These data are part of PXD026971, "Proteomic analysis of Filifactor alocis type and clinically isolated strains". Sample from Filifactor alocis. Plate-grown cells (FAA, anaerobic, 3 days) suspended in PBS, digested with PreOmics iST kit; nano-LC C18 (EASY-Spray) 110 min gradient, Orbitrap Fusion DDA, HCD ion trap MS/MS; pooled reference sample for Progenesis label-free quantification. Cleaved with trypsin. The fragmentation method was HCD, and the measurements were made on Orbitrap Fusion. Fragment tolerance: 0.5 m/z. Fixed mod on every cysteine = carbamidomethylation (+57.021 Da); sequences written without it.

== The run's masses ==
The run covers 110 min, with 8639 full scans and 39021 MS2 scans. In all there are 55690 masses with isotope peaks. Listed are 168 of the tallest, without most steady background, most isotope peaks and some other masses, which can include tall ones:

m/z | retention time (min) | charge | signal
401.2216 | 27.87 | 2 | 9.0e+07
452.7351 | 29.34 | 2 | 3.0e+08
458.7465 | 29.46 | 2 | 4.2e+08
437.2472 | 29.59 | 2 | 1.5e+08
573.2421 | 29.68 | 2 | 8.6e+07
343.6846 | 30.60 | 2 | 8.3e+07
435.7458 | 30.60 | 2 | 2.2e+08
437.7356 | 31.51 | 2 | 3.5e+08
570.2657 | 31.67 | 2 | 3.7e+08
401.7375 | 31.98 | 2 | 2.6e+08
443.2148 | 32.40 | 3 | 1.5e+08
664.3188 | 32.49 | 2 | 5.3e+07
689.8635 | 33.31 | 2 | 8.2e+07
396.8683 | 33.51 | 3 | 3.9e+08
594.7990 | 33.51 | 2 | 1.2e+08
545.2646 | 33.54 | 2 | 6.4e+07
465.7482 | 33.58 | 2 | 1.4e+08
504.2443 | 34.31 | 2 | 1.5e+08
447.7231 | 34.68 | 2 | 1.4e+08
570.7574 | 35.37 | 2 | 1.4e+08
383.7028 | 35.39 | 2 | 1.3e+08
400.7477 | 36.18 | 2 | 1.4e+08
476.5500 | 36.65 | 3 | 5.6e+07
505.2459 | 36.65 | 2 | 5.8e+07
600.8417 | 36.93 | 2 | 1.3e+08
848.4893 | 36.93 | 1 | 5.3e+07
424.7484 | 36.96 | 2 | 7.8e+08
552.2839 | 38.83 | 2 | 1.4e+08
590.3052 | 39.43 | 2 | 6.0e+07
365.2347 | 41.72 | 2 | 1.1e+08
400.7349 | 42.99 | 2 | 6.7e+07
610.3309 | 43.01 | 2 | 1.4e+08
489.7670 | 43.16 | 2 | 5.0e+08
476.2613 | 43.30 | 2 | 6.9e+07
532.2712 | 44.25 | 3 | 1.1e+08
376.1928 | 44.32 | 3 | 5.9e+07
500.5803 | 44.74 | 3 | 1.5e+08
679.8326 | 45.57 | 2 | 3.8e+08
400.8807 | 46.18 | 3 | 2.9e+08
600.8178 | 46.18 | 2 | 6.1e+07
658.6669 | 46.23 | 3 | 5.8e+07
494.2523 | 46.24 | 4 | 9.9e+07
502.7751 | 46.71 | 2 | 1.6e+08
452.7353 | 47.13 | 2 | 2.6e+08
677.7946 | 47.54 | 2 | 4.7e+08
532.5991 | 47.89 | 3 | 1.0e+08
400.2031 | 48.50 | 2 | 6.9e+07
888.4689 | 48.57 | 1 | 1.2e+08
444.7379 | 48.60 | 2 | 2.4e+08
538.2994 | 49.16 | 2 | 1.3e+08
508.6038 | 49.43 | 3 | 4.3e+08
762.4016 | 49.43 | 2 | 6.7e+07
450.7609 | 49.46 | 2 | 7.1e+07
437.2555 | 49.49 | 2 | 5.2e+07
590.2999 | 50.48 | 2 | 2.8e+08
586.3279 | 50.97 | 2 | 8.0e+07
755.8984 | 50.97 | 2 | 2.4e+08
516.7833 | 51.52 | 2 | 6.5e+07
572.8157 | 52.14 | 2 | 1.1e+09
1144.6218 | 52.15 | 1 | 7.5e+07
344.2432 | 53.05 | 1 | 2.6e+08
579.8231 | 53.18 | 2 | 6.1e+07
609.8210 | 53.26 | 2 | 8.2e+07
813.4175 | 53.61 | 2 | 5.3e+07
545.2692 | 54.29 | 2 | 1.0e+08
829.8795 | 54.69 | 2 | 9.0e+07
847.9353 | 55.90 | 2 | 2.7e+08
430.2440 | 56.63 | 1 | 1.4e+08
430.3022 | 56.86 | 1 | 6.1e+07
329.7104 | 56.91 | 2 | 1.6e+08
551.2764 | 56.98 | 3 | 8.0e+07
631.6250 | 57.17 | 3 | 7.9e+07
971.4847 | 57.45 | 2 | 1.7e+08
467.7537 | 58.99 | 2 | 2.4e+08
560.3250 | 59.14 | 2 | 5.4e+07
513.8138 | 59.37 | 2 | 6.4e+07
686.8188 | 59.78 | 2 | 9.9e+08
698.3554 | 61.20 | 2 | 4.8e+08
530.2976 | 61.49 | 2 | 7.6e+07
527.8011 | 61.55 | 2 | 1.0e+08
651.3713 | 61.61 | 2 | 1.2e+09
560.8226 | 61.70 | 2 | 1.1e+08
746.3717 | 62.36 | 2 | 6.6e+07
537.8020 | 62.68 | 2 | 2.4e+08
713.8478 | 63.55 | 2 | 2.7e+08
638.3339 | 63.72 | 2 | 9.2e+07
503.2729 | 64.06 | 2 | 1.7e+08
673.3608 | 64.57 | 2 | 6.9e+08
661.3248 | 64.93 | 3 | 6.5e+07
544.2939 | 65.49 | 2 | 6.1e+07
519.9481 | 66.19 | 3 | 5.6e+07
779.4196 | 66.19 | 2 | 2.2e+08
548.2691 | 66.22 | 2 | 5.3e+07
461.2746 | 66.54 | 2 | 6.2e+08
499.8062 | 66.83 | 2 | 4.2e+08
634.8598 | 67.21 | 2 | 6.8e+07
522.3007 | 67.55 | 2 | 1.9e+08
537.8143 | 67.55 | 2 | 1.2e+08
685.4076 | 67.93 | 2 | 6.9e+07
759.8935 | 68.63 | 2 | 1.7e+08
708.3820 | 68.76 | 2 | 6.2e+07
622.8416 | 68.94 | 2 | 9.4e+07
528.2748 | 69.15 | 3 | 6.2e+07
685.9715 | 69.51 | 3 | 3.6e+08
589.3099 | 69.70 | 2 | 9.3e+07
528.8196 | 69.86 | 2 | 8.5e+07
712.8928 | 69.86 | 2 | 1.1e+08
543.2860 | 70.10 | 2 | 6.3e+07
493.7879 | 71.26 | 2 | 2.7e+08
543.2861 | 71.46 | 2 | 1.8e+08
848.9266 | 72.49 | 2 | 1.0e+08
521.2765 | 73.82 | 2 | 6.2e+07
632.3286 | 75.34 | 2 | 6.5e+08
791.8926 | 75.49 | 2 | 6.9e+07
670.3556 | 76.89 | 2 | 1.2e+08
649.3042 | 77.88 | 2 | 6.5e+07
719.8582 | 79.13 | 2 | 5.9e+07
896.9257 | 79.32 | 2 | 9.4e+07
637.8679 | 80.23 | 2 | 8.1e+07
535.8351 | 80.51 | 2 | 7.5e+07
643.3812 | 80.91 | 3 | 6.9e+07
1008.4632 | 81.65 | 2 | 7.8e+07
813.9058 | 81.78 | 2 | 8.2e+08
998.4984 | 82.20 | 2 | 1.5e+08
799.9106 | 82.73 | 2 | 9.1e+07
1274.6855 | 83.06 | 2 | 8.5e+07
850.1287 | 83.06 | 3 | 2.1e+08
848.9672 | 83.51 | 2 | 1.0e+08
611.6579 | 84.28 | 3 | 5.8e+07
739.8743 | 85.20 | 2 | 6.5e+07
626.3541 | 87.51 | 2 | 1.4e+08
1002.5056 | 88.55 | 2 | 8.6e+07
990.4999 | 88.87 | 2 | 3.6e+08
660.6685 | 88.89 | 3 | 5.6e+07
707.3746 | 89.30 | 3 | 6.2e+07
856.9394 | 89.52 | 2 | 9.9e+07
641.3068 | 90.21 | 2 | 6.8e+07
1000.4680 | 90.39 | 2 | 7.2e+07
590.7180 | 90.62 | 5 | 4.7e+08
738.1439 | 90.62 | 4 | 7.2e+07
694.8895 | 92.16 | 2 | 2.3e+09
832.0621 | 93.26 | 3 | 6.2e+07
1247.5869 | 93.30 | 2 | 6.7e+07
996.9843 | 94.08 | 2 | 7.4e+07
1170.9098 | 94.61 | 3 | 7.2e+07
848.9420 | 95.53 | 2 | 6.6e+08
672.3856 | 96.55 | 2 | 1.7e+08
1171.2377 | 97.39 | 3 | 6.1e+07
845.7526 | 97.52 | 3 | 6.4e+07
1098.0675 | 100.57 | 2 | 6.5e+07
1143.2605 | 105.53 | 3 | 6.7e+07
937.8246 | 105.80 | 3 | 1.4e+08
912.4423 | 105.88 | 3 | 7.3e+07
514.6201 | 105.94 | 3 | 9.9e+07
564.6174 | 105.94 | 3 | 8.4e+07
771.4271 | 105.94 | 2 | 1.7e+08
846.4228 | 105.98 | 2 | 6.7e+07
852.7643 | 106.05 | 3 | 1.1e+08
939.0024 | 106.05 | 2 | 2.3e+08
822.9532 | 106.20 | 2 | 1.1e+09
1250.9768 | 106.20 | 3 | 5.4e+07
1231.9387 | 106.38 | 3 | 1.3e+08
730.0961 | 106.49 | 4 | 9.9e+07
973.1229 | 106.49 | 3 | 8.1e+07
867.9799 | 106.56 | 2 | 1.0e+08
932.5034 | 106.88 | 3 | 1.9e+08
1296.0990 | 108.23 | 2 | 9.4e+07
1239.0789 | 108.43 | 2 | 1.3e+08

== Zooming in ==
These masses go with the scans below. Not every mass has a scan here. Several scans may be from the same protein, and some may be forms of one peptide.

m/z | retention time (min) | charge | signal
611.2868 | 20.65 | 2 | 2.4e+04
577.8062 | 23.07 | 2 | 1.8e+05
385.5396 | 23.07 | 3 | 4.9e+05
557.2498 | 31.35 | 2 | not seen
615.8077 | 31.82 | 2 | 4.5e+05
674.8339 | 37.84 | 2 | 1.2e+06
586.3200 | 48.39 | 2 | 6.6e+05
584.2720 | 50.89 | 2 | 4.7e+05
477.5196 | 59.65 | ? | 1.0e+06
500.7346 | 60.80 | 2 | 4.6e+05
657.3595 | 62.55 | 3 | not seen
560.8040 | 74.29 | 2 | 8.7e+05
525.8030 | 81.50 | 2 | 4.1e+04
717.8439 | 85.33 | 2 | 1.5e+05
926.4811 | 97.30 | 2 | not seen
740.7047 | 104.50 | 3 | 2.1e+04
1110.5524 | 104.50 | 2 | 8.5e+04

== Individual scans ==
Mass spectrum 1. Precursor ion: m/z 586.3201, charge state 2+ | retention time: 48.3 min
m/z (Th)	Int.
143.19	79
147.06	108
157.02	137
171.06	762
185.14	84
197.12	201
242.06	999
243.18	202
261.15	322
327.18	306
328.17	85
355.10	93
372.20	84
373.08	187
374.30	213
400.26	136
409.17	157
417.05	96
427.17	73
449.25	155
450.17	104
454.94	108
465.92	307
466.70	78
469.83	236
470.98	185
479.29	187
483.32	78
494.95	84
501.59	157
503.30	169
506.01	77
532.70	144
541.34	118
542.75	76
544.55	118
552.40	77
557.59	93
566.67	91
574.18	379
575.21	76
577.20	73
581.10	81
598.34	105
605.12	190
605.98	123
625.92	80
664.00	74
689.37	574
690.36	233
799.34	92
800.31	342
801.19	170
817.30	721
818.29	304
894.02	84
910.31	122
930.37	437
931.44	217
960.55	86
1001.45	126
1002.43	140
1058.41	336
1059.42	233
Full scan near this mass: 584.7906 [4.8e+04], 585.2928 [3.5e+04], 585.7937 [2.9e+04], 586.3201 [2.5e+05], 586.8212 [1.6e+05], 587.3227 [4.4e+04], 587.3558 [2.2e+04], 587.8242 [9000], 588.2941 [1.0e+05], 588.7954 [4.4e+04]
Ions assigned: 147.06: y1; 261.15: y2; 374.30: y3; 503.30: y4; 574.18: y5; 689.37: y6; 817.30: y7; 409.17: y7++; 930.37: y8; 465.92: y8++; 1001.45: y9; 1058.41: y10; 171.06: b2; 242.06: b3; 355.10: b4; 483.32: b5; 598.34: b6; 799.34: y7-H2O; 143.19: a2; 327.18: a4; 577.20: parent-H2O++; 575.21: y5 isotope; 690.36: y6 isotope; 818.29: y7 isotope; 931.44: y8 isotope; 1059.42: y10 isotope
First choice: LGALQDAEINK
Reliability: 0.99
Protein: Tyrosine--tRNA ligase (tyrS, D6GTT6)

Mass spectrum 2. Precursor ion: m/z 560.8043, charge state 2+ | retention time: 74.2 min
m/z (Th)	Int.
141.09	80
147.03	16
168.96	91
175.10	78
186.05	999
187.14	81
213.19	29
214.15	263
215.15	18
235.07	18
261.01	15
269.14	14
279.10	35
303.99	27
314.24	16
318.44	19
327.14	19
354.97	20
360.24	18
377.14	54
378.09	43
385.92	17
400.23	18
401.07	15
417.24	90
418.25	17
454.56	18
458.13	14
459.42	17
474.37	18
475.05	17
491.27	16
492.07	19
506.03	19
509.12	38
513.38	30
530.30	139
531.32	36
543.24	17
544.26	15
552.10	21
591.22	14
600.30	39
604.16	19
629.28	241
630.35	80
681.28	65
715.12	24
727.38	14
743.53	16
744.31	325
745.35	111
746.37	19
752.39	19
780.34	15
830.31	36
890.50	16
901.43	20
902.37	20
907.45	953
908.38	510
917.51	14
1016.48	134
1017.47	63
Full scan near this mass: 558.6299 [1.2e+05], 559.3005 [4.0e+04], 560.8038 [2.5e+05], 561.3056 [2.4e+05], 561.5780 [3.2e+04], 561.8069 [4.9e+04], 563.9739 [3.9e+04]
Ions assigned: 175.10: y1; 303.99: y2; 417.24: y3; 530.30: y4; 629.28: y5; 744.31: y6; 907.45: y7; 214.15: b2; 377.14: b3; 513.38: y4-NH3; 186.05: a2; 418.25: y3 isotope; 531.32: y4 isotope; 630.35: y5 isotope; 745.35: y6 isotope; 908.38: y7 isotope
First choice: NVYDVLLER
Reliability: 0.99
Protein: Tyrosine--tRNA ligase (tyrS, D6GTT6)

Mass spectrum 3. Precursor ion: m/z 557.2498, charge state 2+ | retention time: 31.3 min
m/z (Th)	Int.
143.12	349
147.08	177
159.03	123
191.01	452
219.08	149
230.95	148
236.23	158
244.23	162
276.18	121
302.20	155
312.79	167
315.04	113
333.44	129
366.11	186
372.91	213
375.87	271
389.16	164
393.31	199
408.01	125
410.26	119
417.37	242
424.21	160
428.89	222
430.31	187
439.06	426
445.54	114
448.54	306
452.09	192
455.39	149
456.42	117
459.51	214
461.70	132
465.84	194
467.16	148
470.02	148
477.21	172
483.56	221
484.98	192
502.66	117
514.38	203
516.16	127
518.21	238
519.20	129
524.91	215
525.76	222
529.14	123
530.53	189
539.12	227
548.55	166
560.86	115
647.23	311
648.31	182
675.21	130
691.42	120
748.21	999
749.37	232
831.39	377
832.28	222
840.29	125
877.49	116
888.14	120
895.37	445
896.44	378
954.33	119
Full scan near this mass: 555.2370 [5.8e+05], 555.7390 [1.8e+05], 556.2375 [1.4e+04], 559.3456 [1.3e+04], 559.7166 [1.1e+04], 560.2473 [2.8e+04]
Ions assigned: 389.16: y3; 518.21: y4; 647.23: y5; 748.21: y6; 895.37: y7; 448.54: y7++; 219.08: b2; 366.11: b3; 467.16: b4; 191.01: a2; 749.37: y6 isotope
First choice: SMM(+15.99)TEETIR
Reliability: 0.65
Protein: Tyrosine--tRNA ligase (tyrS, D6GTT6), if the peptide is right

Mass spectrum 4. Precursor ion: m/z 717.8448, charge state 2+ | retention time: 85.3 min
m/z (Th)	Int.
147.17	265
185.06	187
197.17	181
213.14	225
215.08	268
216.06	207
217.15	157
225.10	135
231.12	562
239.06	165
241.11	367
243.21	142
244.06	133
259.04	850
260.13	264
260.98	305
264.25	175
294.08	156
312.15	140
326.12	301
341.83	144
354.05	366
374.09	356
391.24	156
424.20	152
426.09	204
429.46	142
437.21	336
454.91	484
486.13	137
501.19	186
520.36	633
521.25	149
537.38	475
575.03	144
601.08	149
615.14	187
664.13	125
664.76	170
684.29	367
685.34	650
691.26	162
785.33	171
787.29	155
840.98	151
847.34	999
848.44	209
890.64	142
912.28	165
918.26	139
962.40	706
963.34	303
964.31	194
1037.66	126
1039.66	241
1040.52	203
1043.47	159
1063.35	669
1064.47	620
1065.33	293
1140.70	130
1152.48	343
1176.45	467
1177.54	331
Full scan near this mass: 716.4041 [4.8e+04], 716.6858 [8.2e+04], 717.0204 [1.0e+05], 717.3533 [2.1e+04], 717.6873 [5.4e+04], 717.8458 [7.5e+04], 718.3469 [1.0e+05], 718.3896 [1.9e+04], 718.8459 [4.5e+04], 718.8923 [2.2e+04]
Ions assigned: nothing assigned
First choice: no reliable match

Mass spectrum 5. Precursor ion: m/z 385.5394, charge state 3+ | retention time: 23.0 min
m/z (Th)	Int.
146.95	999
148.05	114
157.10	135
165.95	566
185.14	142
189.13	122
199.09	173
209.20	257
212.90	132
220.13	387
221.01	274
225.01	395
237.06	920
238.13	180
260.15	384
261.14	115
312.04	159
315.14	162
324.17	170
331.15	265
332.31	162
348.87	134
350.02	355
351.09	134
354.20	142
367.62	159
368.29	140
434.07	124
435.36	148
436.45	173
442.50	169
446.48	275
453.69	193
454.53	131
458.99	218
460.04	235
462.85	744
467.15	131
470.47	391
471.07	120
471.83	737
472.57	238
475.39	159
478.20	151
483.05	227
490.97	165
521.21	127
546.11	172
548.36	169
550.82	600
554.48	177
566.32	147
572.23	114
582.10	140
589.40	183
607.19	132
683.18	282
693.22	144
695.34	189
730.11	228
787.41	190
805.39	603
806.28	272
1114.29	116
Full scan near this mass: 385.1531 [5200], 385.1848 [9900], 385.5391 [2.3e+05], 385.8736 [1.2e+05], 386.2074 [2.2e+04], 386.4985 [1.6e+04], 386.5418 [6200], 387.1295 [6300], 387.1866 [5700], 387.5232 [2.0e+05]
Ions assigned: 146.95: y1; 260.15: y2; 331.15: y3; 165.95: y3++; 460.04: y4; 589.40: y5; 805.39: y7; 471.83: y8++; 521.21: y9++; 212.90: b2; 350.02: b3; 566.32: b5; 695.34: b6; 462.85: y8-H2O++; 185.14: a2; 806.28: y7 isotope
First choice: IVHSEEEAIK
Reliability: 0.99
Protein: Tyrosine--tRNA ligase (tyrS, D6GTT6)

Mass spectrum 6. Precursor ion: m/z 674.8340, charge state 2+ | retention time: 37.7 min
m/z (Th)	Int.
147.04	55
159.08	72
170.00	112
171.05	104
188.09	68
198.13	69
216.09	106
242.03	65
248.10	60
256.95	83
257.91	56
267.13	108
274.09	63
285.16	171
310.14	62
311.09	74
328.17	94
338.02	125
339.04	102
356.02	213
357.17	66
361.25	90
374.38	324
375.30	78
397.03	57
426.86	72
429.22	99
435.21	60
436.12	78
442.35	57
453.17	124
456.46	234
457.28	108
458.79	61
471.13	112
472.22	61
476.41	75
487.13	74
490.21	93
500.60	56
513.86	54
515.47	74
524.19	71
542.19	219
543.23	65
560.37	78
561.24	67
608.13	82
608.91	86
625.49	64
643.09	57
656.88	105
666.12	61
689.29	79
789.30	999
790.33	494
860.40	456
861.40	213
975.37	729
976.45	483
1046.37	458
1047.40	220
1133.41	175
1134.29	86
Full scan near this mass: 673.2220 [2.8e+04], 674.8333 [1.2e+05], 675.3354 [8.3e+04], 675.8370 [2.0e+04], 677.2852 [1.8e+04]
Ions assigned: 147.04: y1; 248.10: y2; 361.25: y3; 490.21: y4; 789.30: y7; 860.40: y8; 975.37: y9; 1046.37: y10; 1133.41: y11; 216.09: b3; 608.91: y12-H2O++; 356.02: b5-H2O; 471.13: b6-H2O; 542.19: b7-H2O; 188.09: a3; 357.17: b5-H2O isotope; 543.23: b7-H2O isotope; 790.33: y7 isotope; 861.40: y8 isotope; 976.45: y9 isotope; 1047.40: y10 isotope; 1134.29: y11 isotope
First choice: GGTSADAPTTELTK
Reliability: 0.99
Protein: Tyrosine--tRNA ligase (tyrS, D6GTT6)

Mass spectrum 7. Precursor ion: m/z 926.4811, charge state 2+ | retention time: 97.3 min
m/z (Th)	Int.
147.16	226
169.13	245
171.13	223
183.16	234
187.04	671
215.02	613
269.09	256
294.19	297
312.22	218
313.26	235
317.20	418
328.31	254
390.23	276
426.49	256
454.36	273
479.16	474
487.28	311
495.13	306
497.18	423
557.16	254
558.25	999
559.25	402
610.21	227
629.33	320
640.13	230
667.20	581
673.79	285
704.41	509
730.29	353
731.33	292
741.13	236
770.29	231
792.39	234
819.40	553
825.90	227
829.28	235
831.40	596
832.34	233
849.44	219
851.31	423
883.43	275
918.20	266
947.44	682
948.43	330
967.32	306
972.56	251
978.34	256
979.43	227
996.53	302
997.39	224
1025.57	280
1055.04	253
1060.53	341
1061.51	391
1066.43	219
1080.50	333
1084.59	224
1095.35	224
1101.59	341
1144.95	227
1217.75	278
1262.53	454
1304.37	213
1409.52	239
Ions assigned: 704.41: y6; 819.40: y7; 947.44: y8; 1060.53: y9; 215.02: b2; 328.31: b3; 558.25: b5; 792.39: b7; 629.33: y5-H2O; 187.04: a2; 559.25: b5 isotope; 948.43: y8 isotope
First choice: TIIDDSFLQDGVIM(+15.99)LR
Reliability: 0.99
Protein: Tyrosine--tRNA ligase (tyrS, D6GTT6)

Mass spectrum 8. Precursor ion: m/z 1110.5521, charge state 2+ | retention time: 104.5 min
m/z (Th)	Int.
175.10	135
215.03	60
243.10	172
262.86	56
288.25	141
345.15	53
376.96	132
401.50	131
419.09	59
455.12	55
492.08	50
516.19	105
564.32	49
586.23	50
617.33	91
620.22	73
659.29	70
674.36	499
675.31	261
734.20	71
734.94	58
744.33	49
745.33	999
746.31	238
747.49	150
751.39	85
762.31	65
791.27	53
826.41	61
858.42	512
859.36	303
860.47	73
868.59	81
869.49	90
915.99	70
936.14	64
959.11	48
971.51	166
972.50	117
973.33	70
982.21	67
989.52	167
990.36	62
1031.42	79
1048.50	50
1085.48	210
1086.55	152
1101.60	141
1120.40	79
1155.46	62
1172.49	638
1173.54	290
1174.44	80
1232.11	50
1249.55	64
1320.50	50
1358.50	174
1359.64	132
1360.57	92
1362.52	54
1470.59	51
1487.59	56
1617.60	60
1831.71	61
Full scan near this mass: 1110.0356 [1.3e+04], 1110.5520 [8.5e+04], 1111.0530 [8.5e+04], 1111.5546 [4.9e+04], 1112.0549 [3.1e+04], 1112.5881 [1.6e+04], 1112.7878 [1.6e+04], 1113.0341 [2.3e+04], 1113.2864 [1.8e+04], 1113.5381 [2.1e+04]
Ions assigned: 175.10: y1; 288.25: y2; 401.50: y3; 516.19: y4; 617.33: y5; 674.36: y6; 745.33: y7; 858.42: y8; 971.51: y9; 1085.48: y10; 1172.49: y11; 1358.50: y12; 915.99: y17++; 989.52: y18++; 243.10: b2; 734.20: b7; 1048.50: b9; 1249.55: b11; 1362.52: b12; 1155.46: y11-NH3; 734.94: y13-H2O++; 1031.42: b9-NH3; 215.03: a2; 419.09: a4; 1101.60: parent-H2O++; 675.31: y6 isotope; 746.31: y7 isotope; 859.36: y8 isotope; 972.50: y9 isotope; 1086.55: y10 isotope; 1173.54: y11 isotope; 1359.64: y12 isotope
First choice: LEFGGDDQWSNIIAGTDLIR
Reliability: 0.99
Protein: Tyrosine--tRNA ligase (tyrS, D6GTT6)

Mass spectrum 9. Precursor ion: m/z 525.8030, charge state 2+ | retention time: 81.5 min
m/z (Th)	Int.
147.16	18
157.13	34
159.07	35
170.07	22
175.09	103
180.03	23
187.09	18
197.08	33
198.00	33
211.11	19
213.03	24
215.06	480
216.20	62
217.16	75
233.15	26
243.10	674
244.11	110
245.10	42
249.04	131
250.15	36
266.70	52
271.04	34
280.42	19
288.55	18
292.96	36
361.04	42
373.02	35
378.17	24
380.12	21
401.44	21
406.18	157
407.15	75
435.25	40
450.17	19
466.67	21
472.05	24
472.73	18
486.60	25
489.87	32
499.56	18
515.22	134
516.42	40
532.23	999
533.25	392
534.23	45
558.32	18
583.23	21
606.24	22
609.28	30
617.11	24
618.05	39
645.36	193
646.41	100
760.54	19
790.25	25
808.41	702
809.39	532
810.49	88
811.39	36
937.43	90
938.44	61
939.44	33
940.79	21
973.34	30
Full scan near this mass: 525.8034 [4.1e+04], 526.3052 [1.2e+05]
Ions assigned: 175.09: y1; 435.25: y3; 532.23: y4; 266.70: y4++; 645.36: y5; 808.41: y6; 937.43: y7; 243.10: b2; 406.18: b3; 157.13: y1-H2O; 271.04: y2-NH3; 515.22: y4-NH3; 215.06: a2; 378.17: a3; 533.25: y4 isotope; 646.41: y5 isotope; 938.44: y7 isotope
First choice: LEYIPFIR
Reliability: 0.99
Protein: Tyrosine--tRNA ligase (tyrS, D6GTT6)

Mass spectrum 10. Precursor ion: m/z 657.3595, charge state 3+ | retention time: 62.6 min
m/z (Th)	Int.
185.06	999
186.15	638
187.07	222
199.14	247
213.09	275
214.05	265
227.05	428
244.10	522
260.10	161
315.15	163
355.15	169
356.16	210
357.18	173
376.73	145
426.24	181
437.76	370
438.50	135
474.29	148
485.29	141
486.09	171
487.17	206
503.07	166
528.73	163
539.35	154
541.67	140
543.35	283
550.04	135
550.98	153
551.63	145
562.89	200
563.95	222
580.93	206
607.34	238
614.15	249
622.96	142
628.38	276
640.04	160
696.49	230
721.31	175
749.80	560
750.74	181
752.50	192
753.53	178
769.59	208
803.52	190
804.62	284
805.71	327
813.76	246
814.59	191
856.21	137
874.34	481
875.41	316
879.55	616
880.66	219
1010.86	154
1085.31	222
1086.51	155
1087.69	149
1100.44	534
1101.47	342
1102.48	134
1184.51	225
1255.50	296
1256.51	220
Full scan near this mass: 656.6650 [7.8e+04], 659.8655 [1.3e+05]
Ions assigned: 244.10: y2; 614.15: y5; 856.21: y7; 1085.31: y9; 543.35: y9++; 1184.51: y10; 1255.50: y11; 628.38: y11++; 721.31: y13++; 749.80: y14++; 813.76: y15++; 879.55: y16++; 213.09: b2; 227.05: y2-NH3; 356.16: y3-NH3; 185.06: a2; 1256.51: y11 isotope
First choice: LVMQGSVAVNDEIIKEPK
Reliability: 0.99
Protein: Tyrosine--tRNA ligase (tyrS, D6GTT6)

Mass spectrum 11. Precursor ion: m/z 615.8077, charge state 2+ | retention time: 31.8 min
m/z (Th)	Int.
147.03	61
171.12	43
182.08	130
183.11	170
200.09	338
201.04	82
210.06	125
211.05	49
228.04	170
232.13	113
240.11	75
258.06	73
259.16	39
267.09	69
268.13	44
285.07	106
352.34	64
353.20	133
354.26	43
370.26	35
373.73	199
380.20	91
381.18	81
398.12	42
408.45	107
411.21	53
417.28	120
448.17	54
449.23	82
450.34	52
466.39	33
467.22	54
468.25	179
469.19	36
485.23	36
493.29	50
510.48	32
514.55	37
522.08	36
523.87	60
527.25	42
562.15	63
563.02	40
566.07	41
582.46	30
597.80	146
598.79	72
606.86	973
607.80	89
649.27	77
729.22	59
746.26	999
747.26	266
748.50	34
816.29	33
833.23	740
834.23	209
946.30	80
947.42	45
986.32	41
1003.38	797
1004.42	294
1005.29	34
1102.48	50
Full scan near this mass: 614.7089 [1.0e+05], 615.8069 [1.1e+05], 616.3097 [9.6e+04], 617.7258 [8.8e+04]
Ions assigned: 232.13: y2; 448.17: y4; 562.15: y5; 649.27: y6; 746.26: y7; 373.73: y7++; 833.23: y8; 417.28: y8++; 946.30: y9; 1003.38: y10; 1102.48: y11; 228.04: b2; 285.07: b3; 398.12: b4; 485.23: b5; 729.22: y7-NH3; 816.29: y8-NH3; 986.32: y10-NH3; 210.06: b2-H2O; 267.09: b3-H2O; 380.20: b4-H2O; 467.22: b5-H2O; 468.25: b5-NH3; 200.09: a2; 370.26: a4; 606.86: parent-H2O++; 469.19: b5-NH3 isotope; 747.26: y7 isotope; 834.23: y8 isotope; 947.42: y9 isotope; 1004.42: y10 isotope
First choice: QVGLSPSNSEGR
Reliability: 0.99
Protein: Tyrosine--tRNA ligase (tyrS, D6GTT6)

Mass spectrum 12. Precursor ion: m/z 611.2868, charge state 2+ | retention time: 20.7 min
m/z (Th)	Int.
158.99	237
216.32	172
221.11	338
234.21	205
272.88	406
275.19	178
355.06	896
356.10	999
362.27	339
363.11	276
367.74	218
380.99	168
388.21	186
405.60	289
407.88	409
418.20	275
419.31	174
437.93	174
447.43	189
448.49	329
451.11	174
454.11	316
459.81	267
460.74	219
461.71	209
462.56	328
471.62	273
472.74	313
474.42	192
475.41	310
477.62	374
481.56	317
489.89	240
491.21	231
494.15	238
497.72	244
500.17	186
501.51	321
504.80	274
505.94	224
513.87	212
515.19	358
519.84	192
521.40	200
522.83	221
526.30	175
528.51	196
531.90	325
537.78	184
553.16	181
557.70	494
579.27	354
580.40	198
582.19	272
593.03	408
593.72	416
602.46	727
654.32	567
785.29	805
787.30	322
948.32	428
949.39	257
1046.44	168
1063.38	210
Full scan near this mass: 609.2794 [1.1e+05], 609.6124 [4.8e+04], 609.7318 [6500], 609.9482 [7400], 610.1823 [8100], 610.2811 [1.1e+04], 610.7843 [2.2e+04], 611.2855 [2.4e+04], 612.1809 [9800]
Ions assigned: nothing assigned
First choice: unassigned

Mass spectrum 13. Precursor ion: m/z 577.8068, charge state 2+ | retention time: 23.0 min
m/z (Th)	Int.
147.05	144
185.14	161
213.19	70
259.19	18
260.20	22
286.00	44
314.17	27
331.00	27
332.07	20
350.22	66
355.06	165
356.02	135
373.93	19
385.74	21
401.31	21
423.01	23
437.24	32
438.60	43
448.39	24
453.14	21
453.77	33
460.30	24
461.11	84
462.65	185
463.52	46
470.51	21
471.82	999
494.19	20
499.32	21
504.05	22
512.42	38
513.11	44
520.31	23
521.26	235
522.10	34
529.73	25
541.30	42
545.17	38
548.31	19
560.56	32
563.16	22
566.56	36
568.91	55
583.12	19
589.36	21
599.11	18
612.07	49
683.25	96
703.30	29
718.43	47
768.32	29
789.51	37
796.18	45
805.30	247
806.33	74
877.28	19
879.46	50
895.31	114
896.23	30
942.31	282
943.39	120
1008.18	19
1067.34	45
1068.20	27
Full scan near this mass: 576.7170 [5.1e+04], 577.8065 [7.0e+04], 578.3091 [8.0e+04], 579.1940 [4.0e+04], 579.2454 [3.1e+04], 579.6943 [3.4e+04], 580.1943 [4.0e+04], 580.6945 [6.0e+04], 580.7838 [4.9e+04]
The same neutral mass as scan 5, in a different charge state and at about the same time. The peaks in common include scan 5's y1, y2, y3, y4, y5, y7, y8++ and y9++.
Ions assigned: 147.05: y1; 260.20: y2; 331.00: y3; 460.30: y4; 589.36: y5; 718.43: y6; 805.30: y7; 942.31: y8; 471.82: y8++; 521.26: y9++; 213.19: b2; 350.22: b3; 437.24: b4; 895.31: b8; 314.17: y3-NH3; 462.65: y8-H2O++; 548.31: b5-H2O; 877.28: b8-H2O; 185.14: a2; 896.23: b8 isotope; 943.39: y8 isotope
First choice: IVHSEEEAIK
Reliability: 0.99
Protein: Tyrosine--tRNA ligase (tyrS, D6GTT6)

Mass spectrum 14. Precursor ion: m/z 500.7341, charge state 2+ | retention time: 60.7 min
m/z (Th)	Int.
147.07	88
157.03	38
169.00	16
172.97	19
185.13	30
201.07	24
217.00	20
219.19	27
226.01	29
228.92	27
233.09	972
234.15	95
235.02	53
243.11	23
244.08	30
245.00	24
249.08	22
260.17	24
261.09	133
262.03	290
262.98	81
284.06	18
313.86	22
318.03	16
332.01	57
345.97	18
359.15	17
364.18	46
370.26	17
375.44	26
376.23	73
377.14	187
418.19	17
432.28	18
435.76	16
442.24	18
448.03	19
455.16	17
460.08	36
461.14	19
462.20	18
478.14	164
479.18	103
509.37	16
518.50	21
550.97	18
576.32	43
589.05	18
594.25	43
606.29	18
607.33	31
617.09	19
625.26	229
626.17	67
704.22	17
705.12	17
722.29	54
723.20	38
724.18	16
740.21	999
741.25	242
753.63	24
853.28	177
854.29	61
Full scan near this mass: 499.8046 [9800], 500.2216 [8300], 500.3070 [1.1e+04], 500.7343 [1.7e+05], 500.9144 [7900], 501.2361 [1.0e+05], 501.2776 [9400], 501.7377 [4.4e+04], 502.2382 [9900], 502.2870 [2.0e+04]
Ions assigned: 147.07: y1; 262.03: y2; 377.14: y3; 478.14: y4; 625.26: y5; 740.21: y6; 853.28: y7; 261.09: b2; 376.23: b3; 854.29: b7; 460.08: y4-H2O; 243.11: b2-H2O; 233.09: a2; 626.17: y5 isotope; 741.25: y6 isotope
First choice: FIDFTDDK
Reliability: 0.99
Protein: Tyrosine--tRNA ligase (tyrS, D6GTT6)

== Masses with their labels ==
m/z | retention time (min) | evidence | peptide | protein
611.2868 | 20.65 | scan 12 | unknown | -
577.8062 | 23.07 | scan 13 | IVHSEEEAIK | tyrS
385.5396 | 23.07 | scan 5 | IVHSEEEAIK | tyrS
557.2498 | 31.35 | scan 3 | SMM(+15.99)TEETIR (uncertain) | tyrS, if the peptide is right
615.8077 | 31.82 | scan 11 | QVGLSPSNSEGR | tyrS
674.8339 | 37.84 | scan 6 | GGTSADAPTTELTK | tyrS
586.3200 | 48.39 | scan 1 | LGALQDAEINK | tyrS
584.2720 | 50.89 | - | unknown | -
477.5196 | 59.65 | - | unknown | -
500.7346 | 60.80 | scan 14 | FIDFTDDK | tyrS
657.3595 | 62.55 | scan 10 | LVMQGSVAVNDEIIKEPK | tyrS
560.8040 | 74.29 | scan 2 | NVYDVLLER | tyrS
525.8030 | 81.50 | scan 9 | LEYIPFIR | tyrS
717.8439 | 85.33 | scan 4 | unknown | -
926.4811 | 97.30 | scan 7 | TIIDDSFLQDGVIM(+15.99)LR | tyrS
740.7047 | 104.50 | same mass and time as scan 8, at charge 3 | LEFGGDDQWSNIIAGTDLIR | tyrS
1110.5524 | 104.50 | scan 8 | LEFGGDDQWSNIIAGTDLIR | tyrS

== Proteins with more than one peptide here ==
- Scans 1, 2, 5, 6, 7, 8, 9, 10, 11, 13 and 14: 10 peptides of Tyrosine--tRNA ligase (tyrS, D6GTT6). These scans cover residues 3-11, 109-116, 129-136, 189-208, 281-291, 303-312, 324-337, 352-363 and 365-398 of its 410 residues. Scan 3 may belong here too.